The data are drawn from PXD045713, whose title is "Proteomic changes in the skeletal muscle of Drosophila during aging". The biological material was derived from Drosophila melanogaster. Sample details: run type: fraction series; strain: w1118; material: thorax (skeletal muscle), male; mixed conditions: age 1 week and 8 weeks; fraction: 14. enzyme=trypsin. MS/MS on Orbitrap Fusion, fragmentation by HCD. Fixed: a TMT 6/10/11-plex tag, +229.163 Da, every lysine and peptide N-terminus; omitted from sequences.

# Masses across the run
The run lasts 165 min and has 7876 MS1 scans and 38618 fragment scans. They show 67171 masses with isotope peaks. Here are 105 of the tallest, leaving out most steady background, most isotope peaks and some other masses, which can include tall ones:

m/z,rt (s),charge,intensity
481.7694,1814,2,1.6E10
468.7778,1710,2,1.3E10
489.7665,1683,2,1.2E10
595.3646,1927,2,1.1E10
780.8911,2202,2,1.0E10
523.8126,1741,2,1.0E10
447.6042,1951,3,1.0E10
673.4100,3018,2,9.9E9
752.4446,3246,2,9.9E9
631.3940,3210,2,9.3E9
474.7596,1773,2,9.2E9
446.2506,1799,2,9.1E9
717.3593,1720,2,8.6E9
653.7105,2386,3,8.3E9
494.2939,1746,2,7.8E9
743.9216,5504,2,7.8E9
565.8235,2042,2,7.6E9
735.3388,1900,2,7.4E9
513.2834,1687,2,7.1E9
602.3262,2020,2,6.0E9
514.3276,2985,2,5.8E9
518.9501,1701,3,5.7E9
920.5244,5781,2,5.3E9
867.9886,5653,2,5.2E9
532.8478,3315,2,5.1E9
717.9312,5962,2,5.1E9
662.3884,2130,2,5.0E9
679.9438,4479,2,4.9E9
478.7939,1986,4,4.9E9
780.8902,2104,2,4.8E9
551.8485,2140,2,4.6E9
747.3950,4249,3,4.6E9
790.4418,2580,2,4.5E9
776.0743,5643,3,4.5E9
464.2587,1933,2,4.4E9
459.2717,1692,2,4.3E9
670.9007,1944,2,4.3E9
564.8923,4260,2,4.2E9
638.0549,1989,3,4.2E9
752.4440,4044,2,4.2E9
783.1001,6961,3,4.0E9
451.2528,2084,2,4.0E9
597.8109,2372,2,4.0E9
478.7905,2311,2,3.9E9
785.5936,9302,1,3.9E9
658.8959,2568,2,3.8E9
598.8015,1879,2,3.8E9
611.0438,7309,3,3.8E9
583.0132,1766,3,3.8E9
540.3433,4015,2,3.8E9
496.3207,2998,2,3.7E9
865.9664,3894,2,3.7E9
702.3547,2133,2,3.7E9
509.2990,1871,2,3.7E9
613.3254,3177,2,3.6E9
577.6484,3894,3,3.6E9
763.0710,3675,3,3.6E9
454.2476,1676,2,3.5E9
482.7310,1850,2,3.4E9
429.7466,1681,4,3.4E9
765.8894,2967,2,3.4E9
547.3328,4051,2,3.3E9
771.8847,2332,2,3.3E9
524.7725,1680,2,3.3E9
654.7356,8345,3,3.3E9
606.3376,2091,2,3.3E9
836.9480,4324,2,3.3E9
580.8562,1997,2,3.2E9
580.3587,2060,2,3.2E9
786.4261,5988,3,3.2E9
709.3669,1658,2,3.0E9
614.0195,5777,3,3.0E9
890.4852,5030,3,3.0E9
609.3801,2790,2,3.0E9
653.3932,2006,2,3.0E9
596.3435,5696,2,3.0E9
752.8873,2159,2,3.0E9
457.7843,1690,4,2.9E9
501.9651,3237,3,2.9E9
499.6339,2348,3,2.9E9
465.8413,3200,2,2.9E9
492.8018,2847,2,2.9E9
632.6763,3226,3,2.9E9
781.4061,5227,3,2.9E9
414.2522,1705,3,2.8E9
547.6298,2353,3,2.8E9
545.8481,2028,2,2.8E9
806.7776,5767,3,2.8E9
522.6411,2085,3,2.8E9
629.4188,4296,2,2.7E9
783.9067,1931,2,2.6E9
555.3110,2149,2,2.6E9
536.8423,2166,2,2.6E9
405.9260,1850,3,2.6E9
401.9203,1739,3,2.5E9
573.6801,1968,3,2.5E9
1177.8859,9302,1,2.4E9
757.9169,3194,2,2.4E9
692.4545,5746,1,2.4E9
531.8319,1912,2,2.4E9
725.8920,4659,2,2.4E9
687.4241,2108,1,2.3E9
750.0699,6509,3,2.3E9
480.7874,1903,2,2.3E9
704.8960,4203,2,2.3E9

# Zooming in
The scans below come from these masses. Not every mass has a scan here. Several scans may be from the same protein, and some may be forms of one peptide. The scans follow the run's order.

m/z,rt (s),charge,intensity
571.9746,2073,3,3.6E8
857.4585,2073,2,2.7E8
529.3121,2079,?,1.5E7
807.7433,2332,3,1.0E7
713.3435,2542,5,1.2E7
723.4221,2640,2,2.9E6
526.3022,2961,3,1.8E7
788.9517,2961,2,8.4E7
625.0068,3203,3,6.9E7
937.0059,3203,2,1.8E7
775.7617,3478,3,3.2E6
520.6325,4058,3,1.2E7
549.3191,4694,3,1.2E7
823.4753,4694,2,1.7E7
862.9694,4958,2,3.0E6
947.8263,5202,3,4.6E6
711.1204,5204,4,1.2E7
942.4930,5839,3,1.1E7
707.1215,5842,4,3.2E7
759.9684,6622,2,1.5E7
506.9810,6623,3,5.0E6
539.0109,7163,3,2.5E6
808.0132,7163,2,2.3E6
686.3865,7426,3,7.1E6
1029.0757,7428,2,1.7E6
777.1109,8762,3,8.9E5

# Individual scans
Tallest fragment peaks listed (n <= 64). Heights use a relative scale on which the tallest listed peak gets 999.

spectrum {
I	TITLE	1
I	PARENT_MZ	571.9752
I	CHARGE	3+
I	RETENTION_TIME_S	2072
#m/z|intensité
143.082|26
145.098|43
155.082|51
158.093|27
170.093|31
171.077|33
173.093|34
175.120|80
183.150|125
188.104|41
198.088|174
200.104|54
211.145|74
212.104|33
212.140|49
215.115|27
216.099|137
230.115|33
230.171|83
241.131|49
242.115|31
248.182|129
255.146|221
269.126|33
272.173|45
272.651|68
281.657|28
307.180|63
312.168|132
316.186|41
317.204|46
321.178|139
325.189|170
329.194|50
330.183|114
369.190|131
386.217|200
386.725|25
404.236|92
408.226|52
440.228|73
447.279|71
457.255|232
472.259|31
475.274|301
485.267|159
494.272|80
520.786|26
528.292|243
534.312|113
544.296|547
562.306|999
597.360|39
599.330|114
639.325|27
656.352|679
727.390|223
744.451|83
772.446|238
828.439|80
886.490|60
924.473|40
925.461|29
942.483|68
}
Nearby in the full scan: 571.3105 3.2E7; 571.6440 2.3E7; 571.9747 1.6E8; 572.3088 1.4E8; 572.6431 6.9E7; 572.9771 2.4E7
ID: SSASPLNTAGAAAGGPR, very strong, 99%
From: Uncharacterized protein, isoform T (10737, B7YZL3)
Marked peaks: {"int. AA": 143.082, "int. TA-CO": 145.098, "int. GP": 155.082, "y1-NH3": 158.093, "int. TA": 173.093, "y1": 175.120, "int. PL-CO": 183.150, "int. NT-CO": 188.104, "int. NT-H2O": 198.088, "int. AGA": 200.104, "int. PL": 211.145, "int. GGP": 212.104, "int. NT": 216.099, "int. TAG": 230.115, "tag ion": 230.171, "y2-NH3": 255.146, "y2": 272.173, "y3-NH3": 312.168, "b1": 317.204, "int. PLN": 325.189, "y3": 329.194, "y4-NH3": 369.190, "y4": 386.217, "b2": 404.236, "y5-NH3": 440.228, "a3": 447.279, "y5": 457.255, "b3": 475.274, "y6": 528.292, "a4": 534.312, "b4-H2O": 544.296, "b4": 562.306, "y7": 599.330, "y8-NH3": 639.325, "y8": 656.352, "y9": 727.390, "a6": 744.451, "b6": 772.446, "y10": 828.439, "b7": 886.490, "y11-H2O": 924.473, "y11-NH3": 925.461, "y11": 942.483}

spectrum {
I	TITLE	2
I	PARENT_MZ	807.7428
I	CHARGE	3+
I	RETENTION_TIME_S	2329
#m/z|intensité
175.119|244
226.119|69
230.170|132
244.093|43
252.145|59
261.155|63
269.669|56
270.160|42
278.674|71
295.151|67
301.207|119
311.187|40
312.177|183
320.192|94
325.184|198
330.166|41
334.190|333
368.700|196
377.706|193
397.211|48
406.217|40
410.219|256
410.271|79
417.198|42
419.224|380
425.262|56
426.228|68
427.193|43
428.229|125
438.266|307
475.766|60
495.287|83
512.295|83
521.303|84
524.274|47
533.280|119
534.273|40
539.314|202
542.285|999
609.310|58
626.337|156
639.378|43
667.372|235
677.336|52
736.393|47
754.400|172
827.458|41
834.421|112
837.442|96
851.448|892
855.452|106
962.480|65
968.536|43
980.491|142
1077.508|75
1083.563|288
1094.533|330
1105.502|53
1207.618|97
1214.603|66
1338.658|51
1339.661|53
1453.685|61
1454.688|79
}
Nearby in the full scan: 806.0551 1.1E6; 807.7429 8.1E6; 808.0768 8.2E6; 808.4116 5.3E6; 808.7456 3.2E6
ID: AHTQSTIDMLNEPQNSLHR, very strong, 99%
From: MICOS complex subunit (Mic26-27, Q9VEY5)
Marked peaks: {"y1": 175.119, "int. PQ": 226.119, "tag ion": 230.170, "int. NE": 244.093, "b3-H2O++": 261.155, "b3++": 270.160, "y2-NH3": 295.151, "b1": 301.207, "y2": 312.177, "b4-H2O++": 325.184, "int. TID": 330.166, "b4++": 334.190, "b5-H2O++": 368.700, "b5++": 377.706, "a2": 410.271, "int. STID": 417.198, "b6-H2O++": 419.224, "y3": 425.262, "y7++": 426.228, "int. PQNS": 427.193, "b6++": 428.229, "b2": 438.266, "b7-H2O++": 475.766, "y4": 512.295, "b3-H2O": 521.303, "b8-H2O++": 533.280, "b3": 539.314, "b8++": 542.285, "y5-NH3": 609.310, "y5": 626.337, "a4": 639.378, "b4": 667.372, "int. PQNSLH": 677.336, "b5-H2O": 736.393, "b5": 754.400, "a6": 827.458, "b13++": 834.421, "b6-H2O": 837.442, "y7": 851.448, "b6": 855.452, "y8-H2O": 962.480, "b7": 968.536, "y8": 980.491, "y9-NH3": 1077.508, "b8": 1083.563, "y9": 1094.533, "y10": 1207.618, "b9": 1214.603, "y11": 1338.658, "y11 M+1": 1339.661, "y12": 1453.685, "y12 M+1": 1454.688}

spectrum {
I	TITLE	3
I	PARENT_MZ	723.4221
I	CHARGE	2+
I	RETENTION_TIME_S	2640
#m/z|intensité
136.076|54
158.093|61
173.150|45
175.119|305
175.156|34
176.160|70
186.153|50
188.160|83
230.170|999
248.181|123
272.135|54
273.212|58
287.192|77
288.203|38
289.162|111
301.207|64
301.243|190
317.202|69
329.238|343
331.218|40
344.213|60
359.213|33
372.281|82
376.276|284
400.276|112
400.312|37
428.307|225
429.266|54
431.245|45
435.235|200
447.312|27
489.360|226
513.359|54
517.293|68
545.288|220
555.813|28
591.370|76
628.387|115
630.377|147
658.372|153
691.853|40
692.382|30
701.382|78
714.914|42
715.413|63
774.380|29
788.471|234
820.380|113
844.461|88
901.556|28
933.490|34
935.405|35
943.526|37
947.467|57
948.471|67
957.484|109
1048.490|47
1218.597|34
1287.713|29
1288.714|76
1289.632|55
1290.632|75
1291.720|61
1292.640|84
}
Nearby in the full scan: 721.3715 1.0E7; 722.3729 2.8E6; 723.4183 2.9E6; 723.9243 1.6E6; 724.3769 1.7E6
ID: SNNLPSDIK, very strong, 99%
From: Ferrochelatase, mitochondrial (FeCh, Q9V9S8)
Marked peaks: {"tag ion": 230.170, "b1": 317.202, "y1": 376.276, "b2": 431.245, "y2": 489.360, "a3": 517.293, "b3": 545.288, "a4": 630.377, "b4": 658.372, "p-NH3++": 714.914, "p-NH3++ M+1": 715.413, "y5": 788.471, "y6": 901.556, "b7": 957.484}

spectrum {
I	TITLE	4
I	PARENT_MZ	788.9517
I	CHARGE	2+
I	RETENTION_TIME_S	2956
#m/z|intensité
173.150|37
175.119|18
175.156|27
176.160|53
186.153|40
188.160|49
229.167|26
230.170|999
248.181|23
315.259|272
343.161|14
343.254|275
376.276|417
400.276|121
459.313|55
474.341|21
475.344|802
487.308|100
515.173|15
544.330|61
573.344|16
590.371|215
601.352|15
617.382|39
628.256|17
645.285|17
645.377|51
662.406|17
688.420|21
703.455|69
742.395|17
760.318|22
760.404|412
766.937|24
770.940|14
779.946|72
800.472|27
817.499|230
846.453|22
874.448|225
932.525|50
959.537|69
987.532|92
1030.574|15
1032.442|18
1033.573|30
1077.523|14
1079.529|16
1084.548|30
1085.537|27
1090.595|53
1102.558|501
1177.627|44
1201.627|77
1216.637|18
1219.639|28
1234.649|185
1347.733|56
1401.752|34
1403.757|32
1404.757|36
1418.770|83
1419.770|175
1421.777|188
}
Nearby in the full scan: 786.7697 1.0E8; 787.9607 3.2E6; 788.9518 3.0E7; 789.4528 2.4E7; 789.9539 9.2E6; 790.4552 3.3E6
ID: IGSGTDNIDVK, very strong, 99%
From: C-terminal-binding protein (CtBP, O46036)
Marked peaks: {"tag ion": 230.170, "a1": 315.259, "int. DNI": 343.161, "b1": 343.254, "y1": 376.276, "b2": 400.276, "a3": 459.313, "y2": 475.344, "b3": 487.308, "b4": 544.330, "y3-NH3": 573.344, "y3": 590.371, "a5": 617.382, "b5": 645.377, "y4": 703.455, "b6-H2O": 742.395, "b6": 760.404, "p-H2O++": 779.946, "y5-NH3": 800.472, "y5": 817.499, "a7": 846.453, "b7": 874.448, "y6": 932.525, "a8": 959.537, "b8": 987.532, "y7": 1033.573, "b9-H2O": 1084.548, "b9-NH3": 1085.537, "y8": 1090.595, "b9": 1102.558, "y9": 1177.627, "b10": 1201.627, "y10-H2O": 1216.637, "y10": 1234.649}

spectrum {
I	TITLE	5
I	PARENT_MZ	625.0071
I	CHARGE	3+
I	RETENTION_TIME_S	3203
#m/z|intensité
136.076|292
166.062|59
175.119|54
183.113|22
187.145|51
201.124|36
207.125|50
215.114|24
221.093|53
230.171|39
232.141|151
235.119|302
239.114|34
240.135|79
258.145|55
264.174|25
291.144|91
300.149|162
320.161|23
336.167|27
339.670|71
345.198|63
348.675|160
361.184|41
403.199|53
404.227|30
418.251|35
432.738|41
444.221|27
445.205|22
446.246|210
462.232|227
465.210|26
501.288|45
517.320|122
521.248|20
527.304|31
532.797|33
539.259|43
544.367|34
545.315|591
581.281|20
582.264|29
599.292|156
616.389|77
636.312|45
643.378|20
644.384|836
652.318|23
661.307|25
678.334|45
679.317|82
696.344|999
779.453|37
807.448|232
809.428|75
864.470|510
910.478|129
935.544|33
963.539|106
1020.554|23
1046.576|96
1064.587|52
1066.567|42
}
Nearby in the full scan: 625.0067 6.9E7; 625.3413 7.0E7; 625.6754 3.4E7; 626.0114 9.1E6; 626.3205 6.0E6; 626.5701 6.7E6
ID: DTVVYGVTIPHTEGR, very strong, 99%
From: long-chain-fatty-acid--CoA ligase (Fatp1, E1JHE4)
Marked peaks: {"imm Y": 136.076, "y1": 175.119, "int. TV-H2O": 183.113, "int. TV": 201.124, "int. PH-CO": 207.125, "y2-NH3": 215.114, "int. YG": 221.093, "tag ion": 230.171, "y2": 232.141, "int. PH": 235.119, "int. HT": 239.114, "int. GVT-H2O": 240.135, "int. GVT": 258.145, "y5-H2O++": 291.144, "y5++": 300.149, "int. VYG": 320.161, "int. PHT": 336.167, "y6-H2O++": 339.670, "b1": 345.198, "y6++": 348.675, "y3": 361.184, "a2": 418.251, "y4-H2O": 444.221, "y4-NH3": 445.205, "b2": 446.246, "y4": 462.232, "int. PHTE": 465.210, "a3": 517.320, "b3-H2O": 527.304, "b3": 545.315, "y5-H2O": 581.281, "y5-NH3": 582.264, "y5": 599.292, "a4": 616.389, "b4": 644.384, "y6-H2O": 678.334, "y6-NH3": 679.317, "y6": 696.344, "a5": 779.453, "b5": 807.448, "y7": 809.428, "b6": 864.470, "y8": 910.478, "a7": 935.544, "b7": 963.539, "b8-H2O": 1046.576, "b8": 1064.587, "y10": 1066.567}

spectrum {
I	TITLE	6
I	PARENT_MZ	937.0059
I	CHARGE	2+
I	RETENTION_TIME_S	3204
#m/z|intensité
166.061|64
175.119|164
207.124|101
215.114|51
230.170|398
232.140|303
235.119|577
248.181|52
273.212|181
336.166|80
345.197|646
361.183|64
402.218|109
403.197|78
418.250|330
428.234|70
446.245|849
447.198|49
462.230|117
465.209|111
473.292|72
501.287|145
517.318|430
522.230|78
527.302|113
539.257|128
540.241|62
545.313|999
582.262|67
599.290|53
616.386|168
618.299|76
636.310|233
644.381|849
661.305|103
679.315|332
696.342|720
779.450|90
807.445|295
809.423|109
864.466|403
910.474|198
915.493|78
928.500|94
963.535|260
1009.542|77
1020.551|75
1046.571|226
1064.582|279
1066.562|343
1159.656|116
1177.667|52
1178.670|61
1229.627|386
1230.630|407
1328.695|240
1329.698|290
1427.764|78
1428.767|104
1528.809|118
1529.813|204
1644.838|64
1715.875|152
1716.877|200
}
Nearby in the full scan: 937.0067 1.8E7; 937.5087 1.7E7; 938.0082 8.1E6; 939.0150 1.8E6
The same neutral mass as scan 5, in a different charge state and at about the same time. Recurring here: that scan's y2, y3, y4, y5, y6, y7, y8 and y10.
ID: DTVVYGVTIPHTEGR, very strong, 99%
From: long-chain-fatty-acid--CoA ligase (Fatp1, E1JHE4)
Marked peaks: {"y1": 175.119, "int. PH-CO": 207.124, "y2-NH3": 215.114, "tag ion": 230.170, "y2": 232.140, "int. PH": 235.119, "int. PHT": 336.166, "b1": 345.197, "y3": 361.183, "a2": 418.250, "b2-H2O": 428.234, "b2": 446.245, "y4": 462.230, "int. PHTE": 465.209, "a3": 517.318, "int. PHTEG": 522.230, "b3-H2O": 527.302, "b3": 545.313, "y5-NH3": 582.262, "y5": 599.290, "a4": 616.386, "b4": 644.381, "y6-NH3": 679.315, "y6": 696.342, "a5": 779.450, "b5": 807.445, "y7": 809.423, "b6": 864.466, "y8": 910.474, "b7": 963.535, "y9": 1009.542, "b8-H2O": 1046.571, "b8": 1064.582, "y10": 1066.562, "b9-H2O": 1159.656, "b9": 1177.667, "b9 M+1": 1178.670, "y11": 1229.627, "y11 M+1": 1230.630, "y12": 1328.695, "y12 M+1": 1329.698, "y13": 1427.764, "y13 M+1": 1428.767, "y14": 1528.809, "y14 M+1": 1529.813}

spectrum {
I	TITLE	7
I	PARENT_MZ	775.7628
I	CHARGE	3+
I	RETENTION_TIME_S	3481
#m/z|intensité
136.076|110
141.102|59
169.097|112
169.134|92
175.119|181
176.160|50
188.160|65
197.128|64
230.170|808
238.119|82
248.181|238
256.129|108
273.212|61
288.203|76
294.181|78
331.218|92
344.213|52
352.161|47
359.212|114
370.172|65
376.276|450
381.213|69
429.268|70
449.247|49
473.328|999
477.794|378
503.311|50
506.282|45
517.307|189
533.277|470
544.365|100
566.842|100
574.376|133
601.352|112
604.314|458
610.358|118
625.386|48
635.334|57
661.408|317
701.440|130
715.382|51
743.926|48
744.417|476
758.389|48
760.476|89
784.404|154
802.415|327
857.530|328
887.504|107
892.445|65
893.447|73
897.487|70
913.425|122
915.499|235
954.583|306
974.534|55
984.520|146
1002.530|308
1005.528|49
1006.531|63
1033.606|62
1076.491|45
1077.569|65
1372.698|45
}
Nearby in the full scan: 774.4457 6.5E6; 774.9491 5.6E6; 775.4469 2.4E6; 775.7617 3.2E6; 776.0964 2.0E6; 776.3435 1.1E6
ID: STDAPTLSPASNPPVSTPK, very strong, 99%
From: Protein ELYS homolog (Elys, Q9VWE6)
Marked peaks: {"int. AP-CO": 141.102, "int. AP": 169.097, "int. PV-CO": 169.134, "int. PV": 197.128, "tag ion": 230.170, "int. SPA-H2O": 238.119, "int. SPA": 256.129, "int. PPV": 294.181, "int. PASN": 370.172, "y1": 376.276, "int. PPVS": 381.213, "y6++": 429.268, "y2": 473.328, "y7++": 477.794, "b3": 533.277, "y3": 574.376, "b4": 604.314, "y4": 661.408, "y5": 760.476, "b6-H2O": 784.404, "b6": 802.415, "y6": 857.530, "a7": 887.504, "b7-H2O": 897.487, "b7": 915.499, "y7": 954.583, "a8": 974.534, "b8-H2O": 984.520, "b8": 1002.530}

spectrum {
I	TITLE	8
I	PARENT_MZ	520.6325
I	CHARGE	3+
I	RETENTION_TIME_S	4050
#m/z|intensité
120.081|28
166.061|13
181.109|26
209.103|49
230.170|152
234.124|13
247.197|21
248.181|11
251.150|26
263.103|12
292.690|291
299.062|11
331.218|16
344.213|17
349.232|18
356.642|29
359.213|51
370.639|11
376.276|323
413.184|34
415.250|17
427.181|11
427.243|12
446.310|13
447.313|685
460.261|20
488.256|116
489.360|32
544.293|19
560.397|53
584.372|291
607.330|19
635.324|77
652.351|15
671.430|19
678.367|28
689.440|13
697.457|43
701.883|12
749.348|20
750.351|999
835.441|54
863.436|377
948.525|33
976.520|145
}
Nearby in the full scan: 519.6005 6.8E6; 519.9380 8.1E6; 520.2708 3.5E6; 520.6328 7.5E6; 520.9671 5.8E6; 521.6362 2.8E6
ID: EEFDLLHAK, very strong, 99%
From: Translation initiation factor eIF2B subunit beta (eIF2Bbeta, O76863)
Marked peaks: {"imm F": 120.081, "int. HA-CO": 181.109, "int. HA": 209.103, "tag ion": 230.170, "int. LH": 251.150, "int. FD": 263.103, "y3++": 292.690, "a1": 331.218, "y4++": 349.232, "b1": 359.213, "y1": 376.276, "y2": 447.313, "a2": 460.261, "b2": 488.256, "y3": 584.372, "a3": 607.330, "b3": 635.324, "y4": 697.457, "b4": 750.351, "a5": 835.441, "b5": 863.436, "a6": 948.525, "b6": 976.520}

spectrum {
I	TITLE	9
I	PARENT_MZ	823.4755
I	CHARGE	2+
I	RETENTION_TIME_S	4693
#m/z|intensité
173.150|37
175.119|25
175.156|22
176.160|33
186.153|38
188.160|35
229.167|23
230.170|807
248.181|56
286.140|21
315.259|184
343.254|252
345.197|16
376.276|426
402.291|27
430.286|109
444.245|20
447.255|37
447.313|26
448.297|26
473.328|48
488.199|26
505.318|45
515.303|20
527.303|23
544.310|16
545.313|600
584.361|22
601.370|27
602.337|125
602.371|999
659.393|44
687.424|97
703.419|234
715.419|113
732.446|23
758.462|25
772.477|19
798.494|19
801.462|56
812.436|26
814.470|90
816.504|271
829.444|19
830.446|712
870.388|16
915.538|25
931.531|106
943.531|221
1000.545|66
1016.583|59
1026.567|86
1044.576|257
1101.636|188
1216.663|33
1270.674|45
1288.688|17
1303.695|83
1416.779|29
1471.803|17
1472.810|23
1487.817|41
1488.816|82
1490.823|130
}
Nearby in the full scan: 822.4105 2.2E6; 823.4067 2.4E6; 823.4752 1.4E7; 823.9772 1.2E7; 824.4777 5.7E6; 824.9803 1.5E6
ID: LSDGLDLTPEK, very strong, 99%
From: valine--tRNA ligase (ValRS-m, Q9VSR7)
Marked peaks: {"tag ion": 230.170, "int. DGL": 286.140, "a1": 315.259, "b1": 343.254, "y1": 376.276, "a2": 402.291, "b2": 430.286, "y2": 505.318, "b3-H2O": 527.303, "b3": 545.313, "y3-H2O": 584.361, "b4": 602.337, "y3": 602.371, "a5": 687.424, "y4": 703.419, "b5": 715.419, "y5-H2O": 798.494, "b6-H2O": 812.436, "p-H2O++": 814.470, "y5": 816.504, "b6": 830.446, "a7": 915.538, "y6": 931.531, "b7": 943.531, "a8": 1016.583, "b8-H2O": 1026.567, "b8": 1044.576, "y8": 1101.636, "y9": 1216.663, "b10": 1270.674, "y10": 1303.695}

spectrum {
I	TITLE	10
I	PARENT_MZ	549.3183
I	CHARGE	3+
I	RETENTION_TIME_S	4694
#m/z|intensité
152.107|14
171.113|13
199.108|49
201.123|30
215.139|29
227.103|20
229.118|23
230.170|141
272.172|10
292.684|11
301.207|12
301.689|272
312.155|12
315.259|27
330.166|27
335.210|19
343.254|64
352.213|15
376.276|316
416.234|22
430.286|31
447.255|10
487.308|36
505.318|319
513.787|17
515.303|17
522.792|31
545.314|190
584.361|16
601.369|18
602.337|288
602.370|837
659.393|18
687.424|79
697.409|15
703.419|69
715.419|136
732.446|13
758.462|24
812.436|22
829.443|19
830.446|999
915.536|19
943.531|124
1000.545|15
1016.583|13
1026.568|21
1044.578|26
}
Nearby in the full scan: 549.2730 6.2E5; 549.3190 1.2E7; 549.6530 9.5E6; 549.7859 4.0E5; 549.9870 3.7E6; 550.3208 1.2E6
The same neutral mass as scan 9, at another charge and at about the same time. Shared peaks include scan 9's b5, b6, b7, b8, y1, y2, y3 and y4.
ID: LSDGLDLTPEK, very strong, 99%
From: valine--tRNA ligase (ValRS-m, Q9VSR7)
Marked peaks: {"int. GL": 171.113, "int. TP": 199.108, "int. LD-CO": 201.123, "int. LT": 215.139, "int. PE": 227.103, "int. LD": 229.118, "tag ion": 230.170, "y3-H2O++": 292.684, "y3++": 301.689, "int. DLT-H2O": 312.155, "a1": 315.259, "int. DLT": 330.166, "b1": 343.254, "y4++": 352.213, "y1": 376.276, "b2": 430.286, "y2-H2O": 487.308, "y2": 505.318, "b3": 545.314, "y3-H2O": 584.361, "b4": 602.337, "y3": 602.370, "a5": 687.424, "b5-H2O": 697.409, "y4": 703.419, "b5": 715.419, "b6-H2O": 812.436, "b6": 830.446, "a7": 915.536, "b7": 943.531, "a8": 1016.583, "b8-H2O": 1026.568, "b8": 1044.578}

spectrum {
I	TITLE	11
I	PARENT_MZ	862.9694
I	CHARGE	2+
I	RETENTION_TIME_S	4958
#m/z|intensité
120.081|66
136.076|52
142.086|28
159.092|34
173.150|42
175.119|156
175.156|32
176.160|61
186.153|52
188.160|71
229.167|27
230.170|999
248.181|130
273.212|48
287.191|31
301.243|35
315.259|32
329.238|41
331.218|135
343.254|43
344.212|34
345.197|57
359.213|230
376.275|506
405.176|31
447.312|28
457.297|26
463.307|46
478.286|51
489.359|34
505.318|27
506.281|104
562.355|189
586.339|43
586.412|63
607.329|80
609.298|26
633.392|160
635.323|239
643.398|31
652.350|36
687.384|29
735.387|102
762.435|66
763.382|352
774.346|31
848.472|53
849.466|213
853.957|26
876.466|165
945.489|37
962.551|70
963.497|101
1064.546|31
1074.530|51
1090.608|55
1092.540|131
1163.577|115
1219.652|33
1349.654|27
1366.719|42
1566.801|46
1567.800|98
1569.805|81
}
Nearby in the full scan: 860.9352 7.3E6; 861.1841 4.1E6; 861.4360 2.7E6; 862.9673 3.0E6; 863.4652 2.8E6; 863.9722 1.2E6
ID: EFEQISEAWK, very strong, 99%
From: SNF4/AMP-activated protein kinase gamma subunit, isoform I (SNF4Agamma, Q0KI34)
Marked peaks: {"imm F": 120.081, "imm W": 159.092, "tag ion": 230.170, "a1": 331.218, "b1": 359.213, "y1": 376.275, "int. FEQ": 405.176, "a2": 478.286, "b2": 506.281, "y2": 562.355, "a3": 607.329, "y3": 633.392, "b3": 635.323, "a4": 735.387, "y4": 762.435, "b4": 763.382, "a5": 848.472, "y5": 849.466, "p-H2O++": 853.957, "b5": 876.466, "b6-H2O": 945.489, "y6": 962.551, "b6": 963.497, "a7": 1064.546, "b7-H2O": 1074.530, "y7": 1090.608, "b7": 1092.540, "b8": 1163.577, "y8": 1219.652, "b9": 1349.654, "y9": 1366.719}

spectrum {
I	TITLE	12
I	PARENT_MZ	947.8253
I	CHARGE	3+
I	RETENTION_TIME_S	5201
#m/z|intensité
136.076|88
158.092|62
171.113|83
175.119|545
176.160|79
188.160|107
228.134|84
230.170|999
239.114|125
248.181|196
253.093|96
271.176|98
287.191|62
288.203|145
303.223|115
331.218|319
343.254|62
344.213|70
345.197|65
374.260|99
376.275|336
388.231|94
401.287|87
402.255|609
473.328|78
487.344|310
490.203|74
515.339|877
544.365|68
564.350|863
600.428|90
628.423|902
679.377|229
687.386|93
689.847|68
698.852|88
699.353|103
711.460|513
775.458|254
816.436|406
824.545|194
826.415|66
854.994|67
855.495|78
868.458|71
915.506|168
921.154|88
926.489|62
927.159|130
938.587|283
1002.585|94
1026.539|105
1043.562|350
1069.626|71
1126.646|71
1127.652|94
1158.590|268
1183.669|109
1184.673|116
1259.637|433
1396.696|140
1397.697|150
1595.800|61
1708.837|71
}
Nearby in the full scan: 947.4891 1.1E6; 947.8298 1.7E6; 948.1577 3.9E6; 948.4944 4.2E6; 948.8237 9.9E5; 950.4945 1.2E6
ID: TAILM(+15.99)LNMGGPTHTDQVHDYLLR, very strong, 99%
From: Ferrochelatase, mitochondrial (FeCh, Q9V9S8)
Marked peaks: {"imm Y": 136.076, "y1-NH3": 158.092, "y1": 175.119, "int. LN": 228.134, "tag ion": 230.170, "int. TH": 239.114, "int. HD": 253.093, "y2-NH3": 271.176, "y2": 288.203, "a1": 303.223, "b1": 331.218, "a2": 374.260, "y3": 401.287, "b2": 402.255, "a3": 487.344, "b3": 515.339, "y4": 564.350, "a4": 600.428, "b4": 628.423, "y5": 679.377, "y11-H2O++": 689.847, "y11++": 698.852, "y11++ M+1": 699.353, "b5-CH4SO": 711.460, "b5": 775.458, "y6": 816.436, "b6-CH4SO": 824.545, "y14++": 826.415, "y7": 915.506, "p-CH4SO+++": 926.489, "b7-CH4SO": 938.587, "b7": 1002.585, "y8-NH3": 1026.539, "y8": 1043.562, "b8-CH4SO": 1069.626, "b9-CH4SO": 1126.646, "b9-CH4SO M+1": 1127.652, "y9": 1158.590, "b10-CH4SO": 1183.669, "b10-CH4SO M+1": 1184.673, "y10": 1259.637, "y11": 1396.696, "y11 M+1": 1397.697, "y15": 1708.837}

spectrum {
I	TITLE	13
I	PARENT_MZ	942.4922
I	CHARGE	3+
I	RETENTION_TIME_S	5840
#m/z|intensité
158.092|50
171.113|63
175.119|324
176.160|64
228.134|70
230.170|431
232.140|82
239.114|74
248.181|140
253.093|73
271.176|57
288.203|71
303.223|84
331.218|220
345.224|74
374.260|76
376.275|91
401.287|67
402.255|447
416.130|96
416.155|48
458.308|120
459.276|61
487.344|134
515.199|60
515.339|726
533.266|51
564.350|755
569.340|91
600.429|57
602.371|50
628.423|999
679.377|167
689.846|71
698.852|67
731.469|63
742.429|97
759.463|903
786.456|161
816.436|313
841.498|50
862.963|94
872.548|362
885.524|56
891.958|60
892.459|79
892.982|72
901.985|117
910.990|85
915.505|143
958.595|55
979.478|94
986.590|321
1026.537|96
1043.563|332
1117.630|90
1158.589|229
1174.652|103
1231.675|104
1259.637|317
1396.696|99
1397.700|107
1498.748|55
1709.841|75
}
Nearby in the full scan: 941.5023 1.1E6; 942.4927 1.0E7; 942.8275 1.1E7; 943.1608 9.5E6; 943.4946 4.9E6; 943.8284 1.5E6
Relative to scan 12, this peptide measures about 16.00 Da lighter. Recurring here: scan 12's y5, y6, y7, y8, y9, y10, y11 and y11++. Shifted by that mass: that scan's b5 to 759.463, b7 to 986.590.
ID: TAILMLNMGGPTHTDQVHDYLLR, very strong, 99%
From: Ferrochelatase, mitochondrial (FeCh, Q9V9S8)
Marked peaks: {"y1-NH3": 158.092, "y1": 175.119, "int. LN": 228.134, "tag ion": 230.170, "int. TH": 239.114, "int. HD": 253.093, "y2-NH3": 271.176, "y2": 288.203, "a1": 303.223, "b1": 331.218, "a2": 374.260, "y3": 401.287, "b2": 402.255, "int. HDY": 416.155, "a3": 487.344, "b3": 515.339, "y4": 564.350, "a4": 600.429, "b4": 628.423, "y5": 679.377, "y11-H2O++": 689.846, "y11++": 698.852, "a5": 731.469, "b5": 759.463, "y6": 816.436, "b6": 872.548, "b15++": 891.958, "b15++ M+1": 892.459, "y7": 915.505, "a7": 958.595, "b7": 986.590, "y8-NH3": 1026.537, "y8": 1043.563, "b8": 1117.630, "y9": 1158.589, "b9": 1174.652, "b10": 1231.675, "y10": 1259.637, "y11": 1396.696, "y11 M+1": 1397.700}

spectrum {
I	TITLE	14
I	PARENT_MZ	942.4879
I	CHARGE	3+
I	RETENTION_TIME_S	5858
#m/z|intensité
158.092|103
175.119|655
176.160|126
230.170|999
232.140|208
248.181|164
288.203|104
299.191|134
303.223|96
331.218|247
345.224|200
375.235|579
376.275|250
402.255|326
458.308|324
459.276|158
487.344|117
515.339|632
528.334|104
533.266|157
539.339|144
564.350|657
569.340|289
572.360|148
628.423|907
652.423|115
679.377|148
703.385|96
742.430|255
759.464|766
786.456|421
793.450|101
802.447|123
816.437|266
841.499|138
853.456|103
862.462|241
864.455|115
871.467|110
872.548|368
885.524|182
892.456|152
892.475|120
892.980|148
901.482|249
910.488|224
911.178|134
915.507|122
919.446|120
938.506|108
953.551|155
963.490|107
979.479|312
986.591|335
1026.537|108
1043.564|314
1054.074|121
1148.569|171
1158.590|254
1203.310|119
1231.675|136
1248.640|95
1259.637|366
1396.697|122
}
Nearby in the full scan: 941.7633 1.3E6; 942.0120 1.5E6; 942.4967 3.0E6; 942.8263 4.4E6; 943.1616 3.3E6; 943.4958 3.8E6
The same precursor as scan 13 and at about the same time. The peaks in common include that scan's y4, y5, y6, y7, y8, y9, y10 and y11.
ID: TAILMLNMGGPTHTDQVHDYLLR, strong, 90%
From: Ferrochelatase, mitochondrial (FeCh, Q9V9S8)
Marked peaks: {"y1-NH3": 158.092, "y1": 175.119, "tag ion": 230.170, "y2": 288.203, "a1": 303.223, "b1": 331.218, "b2": 402.255, "a3": 487.344, "b3": 515.339, "y4": 564.350, "b4": 628.423, "y5": 679.377, "b5": 759.464, "y6": 816.437, "b6": 872.548, "y7": 915.507, "b7": 986.591, "y8-NH3": 1026.537, "y8": 1043.564, "y9": 1158.590, "b10": 1231.675, "y10": 1259.637, "y11": 1396.697}

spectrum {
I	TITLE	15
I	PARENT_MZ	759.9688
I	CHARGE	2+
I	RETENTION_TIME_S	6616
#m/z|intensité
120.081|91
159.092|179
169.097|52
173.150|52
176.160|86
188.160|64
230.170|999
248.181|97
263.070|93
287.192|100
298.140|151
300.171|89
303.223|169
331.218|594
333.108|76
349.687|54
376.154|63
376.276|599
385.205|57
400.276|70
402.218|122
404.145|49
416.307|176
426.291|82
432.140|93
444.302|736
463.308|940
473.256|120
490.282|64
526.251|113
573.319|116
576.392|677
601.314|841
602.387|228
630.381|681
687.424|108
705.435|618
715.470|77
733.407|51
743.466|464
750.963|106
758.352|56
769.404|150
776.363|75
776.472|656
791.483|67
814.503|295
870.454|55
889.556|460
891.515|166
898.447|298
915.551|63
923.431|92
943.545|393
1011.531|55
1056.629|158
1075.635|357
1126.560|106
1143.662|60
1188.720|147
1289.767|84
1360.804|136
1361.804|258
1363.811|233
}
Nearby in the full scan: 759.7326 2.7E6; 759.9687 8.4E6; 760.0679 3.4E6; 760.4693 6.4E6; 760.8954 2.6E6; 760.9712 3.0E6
ID: TLWLAELSK, very strong, 99%
From: FERM, ARHGEF and pleckstrin domain-containing protein 1 (Cdep, Q2M1E6)
Marked peaks: {"imm W": 159.092, "tag ion": 230.170, "int. LW": 300.171, "a1": 303.223, "b1": 331.218, "y1": 376.276, "a2": 416.307, "b2-H2O": 426.291, "b2": 444.302, "y2": 463.308, "y3": 576.392, "a3": 602.387, "b3": 630.381, "y4-H2O": 687.424, "y4": 705.435, "a4": 715.470, "b4": 743.466, "p-H2O++": 750.963, "y5": 776.472, "b5": 814.503, "y6": 889.556, "a6": 915.551, "b6": 943.545, "b7": 1056.629, "y7": 1075.635, "b8": 1143.662, "y8": 1188.720}

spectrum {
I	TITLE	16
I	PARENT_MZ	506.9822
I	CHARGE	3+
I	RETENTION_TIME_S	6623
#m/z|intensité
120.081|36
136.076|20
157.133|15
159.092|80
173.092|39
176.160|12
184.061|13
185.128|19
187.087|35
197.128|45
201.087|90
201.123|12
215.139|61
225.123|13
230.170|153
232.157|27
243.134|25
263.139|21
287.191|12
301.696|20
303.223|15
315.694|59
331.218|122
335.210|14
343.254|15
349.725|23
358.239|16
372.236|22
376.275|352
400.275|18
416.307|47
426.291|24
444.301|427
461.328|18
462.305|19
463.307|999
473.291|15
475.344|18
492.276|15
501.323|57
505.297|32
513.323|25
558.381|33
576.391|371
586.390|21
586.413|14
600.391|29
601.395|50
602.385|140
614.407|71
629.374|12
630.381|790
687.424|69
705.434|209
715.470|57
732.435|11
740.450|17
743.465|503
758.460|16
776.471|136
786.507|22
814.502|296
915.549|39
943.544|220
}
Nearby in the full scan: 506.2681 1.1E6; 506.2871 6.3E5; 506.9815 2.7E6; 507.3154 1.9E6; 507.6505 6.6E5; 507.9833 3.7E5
Same neutral mass as scan 15, at another charge and at about the same time. The peaks in common include that scan's b4, b5, b6, y1, y2, y3, y4 and y5.
ID: TLWLAELSK, very strong, 99%
From: FERM, ARHGEF and pleckstrin domain-containing protein 1 (Cdep, Q2M1E6)
Marked peaks: {"int. LA-CO": 157.133, "imm W": 159.092, "int. AE-CO": 173.092, "int. LA": 185.128, "int. AE": 201.087, "int. LS": 201.123, "int. EL-CO": 215.139, "int. EL-H2O": 225.123, "tag ion": 230.170, "y2++": 232.157, "int. EL": 243.134, "a1": 303.223, "b1": 331.218, "y1": 376.275, "a2": 416.307, "b2-H2O": 426.291, "b2": 444.301, "y2": 463.307, "y3-H2O": 558.381, "y3": 576.391, "a3": 602.385, "b3": 630.381, "y4-H2O": 687.424, "y4": 705.434, "a4": 715.470, "b4": 743.465, "y5-H2O": 758.460, "y5": 776.471, "a5": 786.507, "b5": 814.502, "a6": 915.549, "b6": 943.544}

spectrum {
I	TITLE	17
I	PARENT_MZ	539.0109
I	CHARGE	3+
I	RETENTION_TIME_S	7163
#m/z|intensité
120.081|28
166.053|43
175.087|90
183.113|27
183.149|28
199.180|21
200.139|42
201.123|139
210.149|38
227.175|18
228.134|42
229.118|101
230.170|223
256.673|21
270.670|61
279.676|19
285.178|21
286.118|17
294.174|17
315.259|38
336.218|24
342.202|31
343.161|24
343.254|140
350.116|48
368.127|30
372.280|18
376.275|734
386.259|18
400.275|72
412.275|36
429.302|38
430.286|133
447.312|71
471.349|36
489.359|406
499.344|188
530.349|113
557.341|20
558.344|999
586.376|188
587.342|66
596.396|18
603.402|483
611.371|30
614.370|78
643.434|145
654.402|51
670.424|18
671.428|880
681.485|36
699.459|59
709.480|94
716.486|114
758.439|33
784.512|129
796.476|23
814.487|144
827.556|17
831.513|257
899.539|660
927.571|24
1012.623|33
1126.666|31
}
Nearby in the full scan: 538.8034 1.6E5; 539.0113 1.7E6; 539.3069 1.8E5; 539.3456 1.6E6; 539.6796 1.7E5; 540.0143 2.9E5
ID: LSQLIDLNLK, very strong, 99%
From: Acetylcholine receptor subunit alpha-like 2 (nAChRalpha2, P17644)
Marked peaks: {"int. LI-CO": 199.180, "int. LN-CO": 200.139, "int. ID-CO": 201.123, "int. LI": 227.175, "int. LN": 228.134, "int. ID": 229.118, "tag ion": 230.170, "a1": 315.259, "int. LID": 342.202, "int. DLN": 343.161, "b1": 343.254, "y1": 376.275, "b2-H2O": 412.275, "b2": 430.286, "y2-H2O": 471.349, "y2": 489.359, "a3": 530.349, "b3": 558.344, "y3-NH3": 586.376, "y3": 603.402, "a4": 643.434, "b4-NH3": 654.402, "b4": 671.428, "y4-NH3": 699.459, "y4": 716.486, "b5": 784.512, "y5-NH3": 814.487, "y5": 831.513, "b6": 899.539, "y6-NH3": 927.571, "b7": 1012.623, "b8": 1126.666}

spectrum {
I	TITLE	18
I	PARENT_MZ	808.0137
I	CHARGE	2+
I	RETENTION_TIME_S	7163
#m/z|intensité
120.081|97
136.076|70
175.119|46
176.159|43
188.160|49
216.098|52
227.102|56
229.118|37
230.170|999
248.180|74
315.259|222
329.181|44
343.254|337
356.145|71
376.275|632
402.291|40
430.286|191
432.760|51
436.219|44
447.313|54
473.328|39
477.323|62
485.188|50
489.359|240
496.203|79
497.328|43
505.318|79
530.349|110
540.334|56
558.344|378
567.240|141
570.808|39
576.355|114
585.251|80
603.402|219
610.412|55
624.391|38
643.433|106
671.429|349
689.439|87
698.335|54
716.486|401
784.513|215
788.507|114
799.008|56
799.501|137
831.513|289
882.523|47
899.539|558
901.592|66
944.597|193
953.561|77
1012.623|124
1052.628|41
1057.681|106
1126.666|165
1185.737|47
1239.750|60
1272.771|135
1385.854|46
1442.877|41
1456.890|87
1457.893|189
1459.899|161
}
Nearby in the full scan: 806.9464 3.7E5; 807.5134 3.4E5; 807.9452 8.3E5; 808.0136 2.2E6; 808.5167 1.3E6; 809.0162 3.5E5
Same neutral mass as scan 17, in a different charge state and at about the same time. The peaks in common include that scan's b6, b7, b8, y1, y2, y3, y4 and y5.
ID: LSQLIDLNLK, very strong, 99%
From: Acetylcholine receptor subunit alpha-like 2 (nAChRalpha2, P17644)
Marked peaks: {"int. SQ": 216.098, "int. ID": 229.118, "tag ion": 230.170, "a1": 315.259, "int. SQL": 329.181, "b1": 343.254, "y1": 376.275, "a2": 402.291, "b2": 430.286, "y2": 489.359, "a3": 530.349, "b3-H2O": 540.334, "b3": 558.344, "y3": 603.402, "a4": 643.433, "b4": 671.429, "y4": 716.486, "b5": 784.513, "p-H2O++": 799.008, "p-NH3++": 799.501, "y5": 831.513, "b6": 899.539, "y6": 944.597, "b7": 1012.623, "y7": 1057.681, "b8": 1126.666, "y8": 1185.737, "b9": 1239.750, "y9": 1272.771}

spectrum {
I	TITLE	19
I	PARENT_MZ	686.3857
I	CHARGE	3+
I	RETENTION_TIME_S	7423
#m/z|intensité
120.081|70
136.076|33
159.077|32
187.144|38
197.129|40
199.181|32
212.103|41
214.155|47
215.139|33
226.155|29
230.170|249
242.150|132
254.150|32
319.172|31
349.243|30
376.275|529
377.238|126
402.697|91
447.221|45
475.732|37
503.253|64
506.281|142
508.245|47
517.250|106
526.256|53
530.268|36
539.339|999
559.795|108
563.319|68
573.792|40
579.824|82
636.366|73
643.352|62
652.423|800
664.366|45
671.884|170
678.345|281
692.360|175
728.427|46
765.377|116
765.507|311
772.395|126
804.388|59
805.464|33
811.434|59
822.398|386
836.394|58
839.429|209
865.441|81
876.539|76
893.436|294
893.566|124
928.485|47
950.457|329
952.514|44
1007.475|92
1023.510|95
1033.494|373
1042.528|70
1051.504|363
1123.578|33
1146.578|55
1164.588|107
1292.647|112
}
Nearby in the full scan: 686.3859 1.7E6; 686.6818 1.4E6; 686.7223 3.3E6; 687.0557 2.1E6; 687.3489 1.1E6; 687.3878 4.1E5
ID: FWDSGAGTLQILYK, very strong, 99%
From: Tomosyn, isoform C (Tomosyn, Q9VYK6)
Marked peaks: {"imm F": 120.081, "imm Y": 136.076, "int. GT": 159.077, "int. TL-CO": 187.144, "int. TL-H2O": 197.129, "int. LQ-CO": 214.155, "int. TL": 215.139, "tag ion": 230.170, "int. LQ": 242.150, "a1": 349.243, "y1": 376.275, "b1": 377.238, "y2": 539.339, "b2": 563.319, "y3": 652.423, "b3": 678.345, "b4": 765.377, "y4": 765.507, "b5-H2O": 804.388, "b5": 822.398, "a6": 865.441, "y5-NH3": 876.539, "b6": 893.436, "y5": 893.566, "b7": 950.457, "a8": 1023.510, "b8-H2O": 1033.494, "b8": 1051.504, "b9-H2O": 1146.578, "b9": 1164.588, "b10": 1292.647}
Probable co-eluting peptide: FEWFINGVELQM(+15.99)GSR, 3+, precursor 686.68. Ions: y3 319.172, b2 506.281, b3 692.360, y7 836.394, b4 839.429, b5 952.514, b7 1123.578

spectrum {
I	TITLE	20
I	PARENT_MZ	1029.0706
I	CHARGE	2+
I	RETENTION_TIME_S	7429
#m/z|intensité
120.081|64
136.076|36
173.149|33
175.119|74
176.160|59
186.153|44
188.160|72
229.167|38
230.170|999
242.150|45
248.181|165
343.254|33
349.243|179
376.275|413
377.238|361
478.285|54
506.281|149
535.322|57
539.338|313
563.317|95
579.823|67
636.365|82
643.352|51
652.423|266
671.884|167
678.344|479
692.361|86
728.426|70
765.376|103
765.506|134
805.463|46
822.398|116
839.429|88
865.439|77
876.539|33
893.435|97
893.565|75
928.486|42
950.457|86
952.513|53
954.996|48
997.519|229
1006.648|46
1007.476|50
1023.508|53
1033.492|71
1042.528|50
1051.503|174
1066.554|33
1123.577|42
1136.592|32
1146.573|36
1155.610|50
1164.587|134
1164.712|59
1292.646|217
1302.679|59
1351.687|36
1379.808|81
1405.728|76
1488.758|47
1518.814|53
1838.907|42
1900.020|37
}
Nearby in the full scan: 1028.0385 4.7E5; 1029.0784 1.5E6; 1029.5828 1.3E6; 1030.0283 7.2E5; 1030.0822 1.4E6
The same neutral mass as scan 19, in a different charge state and at about the same time. Recurring here: scan 19's b8, b9, b10, y1, y2, y3, y4 and y5.
ID: FWDSGAGTLQILYK, strong, 90%
From: Tomosyn, isoform C (Tomosyn, Q9VYK6)
Marked peaks: {"imm F": 120.081, "imm Y": 136.076, "tag ion": 230.170, "int. LQ": 242.150, "a1": 349.243, "y1": 376.275, "b1": 377.238, "a2": 535.322, "y2": 539.338, "b2": 563.317, "y3": 652.423, "b3": 678.344, "b4": 765.376, "y4": 765.506, "b5": 822.398, "a6": 865.439, "y5-NH3": 876.539, "b6": 893.435, "y5": 893.565, "b7": 950.457, "y6": 1006.648, "a8": 1023.508, "b8-H2O": 1033.492, "b8": 1051.503, "a9": 1136.592, "b9-H2O": 1146.573, "b9": 1164.587, "y8": 1164.712, "b10": 1292.646, "y11": 1379.808, "b11": 1405.728, "b12": 1518.814}

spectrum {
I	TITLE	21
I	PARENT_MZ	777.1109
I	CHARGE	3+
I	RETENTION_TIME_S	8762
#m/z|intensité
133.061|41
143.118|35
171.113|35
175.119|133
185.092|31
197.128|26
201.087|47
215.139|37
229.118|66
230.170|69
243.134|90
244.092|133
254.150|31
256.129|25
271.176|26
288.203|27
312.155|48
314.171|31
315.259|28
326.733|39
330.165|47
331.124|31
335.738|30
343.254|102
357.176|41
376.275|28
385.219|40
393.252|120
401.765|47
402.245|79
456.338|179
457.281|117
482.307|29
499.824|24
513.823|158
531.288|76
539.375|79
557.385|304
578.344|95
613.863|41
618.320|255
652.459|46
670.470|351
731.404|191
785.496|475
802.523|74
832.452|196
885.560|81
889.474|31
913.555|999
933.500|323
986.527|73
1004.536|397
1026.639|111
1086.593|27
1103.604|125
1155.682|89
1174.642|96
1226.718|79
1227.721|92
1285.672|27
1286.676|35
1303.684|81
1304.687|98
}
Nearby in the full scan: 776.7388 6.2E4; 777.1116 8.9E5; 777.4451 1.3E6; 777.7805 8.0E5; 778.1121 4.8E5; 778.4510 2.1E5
ID: ILTLDQIEAVATTLSENLR, very strong, 99%
From: 89B helicase (Hel89B, Q71V44)
Marked peaks: {"int. AV-CO": 143.118, "int. AV": 171.113, "y1": 175.119, "int. LT-H2O": 197.128, "int. EA": 201.087, "int. LT": 215.139, "int. LD": 229.118, "tag ion": 230.170, "int. IE": 243.134, "int. DQ": 244.092, "y2-NH3": 271.176, "y2": 288.203, "int. TLD-H2O": 312.155, "int. IEA": 314.171, "a1": 315.259, "int. TLD": 330.165, "int. SEN": 331.124, "b1": 343.254, "int. LDQ": 357.176, "y3-NH3": 385.219, "y3": 402.245, "b2": 456.338, "y4": 531.288, "b3-H2O": 539.375, "b3": 557.385, "y5": 618.320, "b4-H2O": 652.459, "b4": 670.470, "y6": 731.404, "b5": 785.496, "y7": 832.452, "a6": 885.560, "b6": 913.555, "y8": 933.500, "y9-H2O": 986.527, "y9": 1004.536, "b7": 1026.639, "y10": 1103.604, "b8": 1155.682, "y11": 1174.642, "b9": 1226.718, "b9 M+1": 1227.721, "y12-H2O": 1285.672, "y12-H2O M+1": 1286.676, "y12": 1303.684, "y12 M+1": 1304.687}

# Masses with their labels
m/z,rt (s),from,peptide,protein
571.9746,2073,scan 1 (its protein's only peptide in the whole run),SSASPLNTAGAAAGGPR,"Uncharacterized protein, isoform T (B7YZL3) (rests on one peptide)"
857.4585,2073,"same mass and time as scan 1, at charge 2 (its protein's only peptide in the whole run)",SSASPLNTAGAAAGGPR,"Uncharacterized protein, isoform T (B7YZL3) (rests on one peptide)"
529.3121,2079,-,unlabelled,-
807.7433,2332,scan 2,AHTQSTIDMLNEPQNSLHR,Mic26-27
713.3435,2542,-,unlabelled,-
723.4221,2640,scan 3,SNNLPSDIK,FeCh
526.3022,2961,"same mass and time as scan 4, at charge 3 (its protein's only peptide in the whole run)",IGSGTDNIDVK,CtBP (rests on one peptide)
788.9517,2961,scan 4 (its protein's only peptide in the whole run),IGSGTDNIDVK,CtBP (rests on one peptide)
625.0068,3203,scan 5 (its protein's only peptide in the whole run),DTVVYGVTIPHTEGR,Fatp1 (rests on one peptide)
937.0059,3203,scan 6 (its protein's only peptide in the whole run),DTVVYGVTIPHTEGR,Fatp1 (rests on one peptide)
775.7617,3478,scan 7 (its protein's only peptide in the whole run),STDAPTLSPASNPPVSTPK,Elys (rests on one peptide)
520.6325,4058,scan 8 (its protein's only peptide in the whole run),EEFDLLHAK,eIF2Bbeta (rests on one peptide)
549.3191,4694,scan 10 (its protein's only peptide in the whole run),LSDGLDLTPEK,ValRS-m (rests on one peptide)
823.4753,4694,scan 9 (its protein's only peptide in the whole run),LSDGLDLTPEK,ValRS-m (rests on one peptide)
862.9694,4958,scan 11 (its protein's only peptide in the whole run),EFEQISEAWK,SNF4Agamma (rests on one peptide)
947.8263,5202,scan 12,TAILM(+15.99)LNMGGPTHTDQVHDYLLR,FeCh
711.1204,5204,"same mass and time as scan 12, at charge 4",TAILM(+15.99)LNMGGPTHTDQVHDYLLR,FeCh
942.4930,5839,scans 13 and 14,TAILMLNMGGPTHTDQVHDYLLR,FeCh
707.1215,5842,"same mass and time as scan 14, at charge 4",TAILMLNMGGPTHTDQVHDYLLR,FeCh
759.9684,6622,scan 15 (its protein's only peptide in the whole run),TLWLAELSK,Cdep (rests on one peptide)
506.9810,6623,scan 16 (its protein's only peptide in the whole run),TLWLAELSK,Cdep (rests on one peptide)
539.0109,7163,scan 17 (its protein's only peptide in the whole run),LSQLIDLNLK,nAChRalpha2 (rests on one peptide)
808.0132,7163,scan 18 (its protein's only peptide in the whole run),LSQLIDLNLK,nAChRalpha2 (rests on one peptide)
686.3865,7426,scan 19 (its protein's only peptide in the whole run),FWDSGAGTLQILYK,Tomosyn (rests on one peptide)
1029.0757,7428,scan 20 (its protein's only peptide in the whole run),FWDSGAGTLQILYK,Tomosyn (rests on one peptide)
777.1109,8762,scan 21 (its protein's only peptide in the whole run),ILTLDQIEAVATTLSENLR,Hel89B (rests on one peptide)

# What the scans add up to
- Scans 3, 12, 13 and 14: 2 peptides of Ferrochelatase, mitochondrial (FeCh, Q9V9S8). These scans cover residues 29-51 and 172-180 of its 384 residues.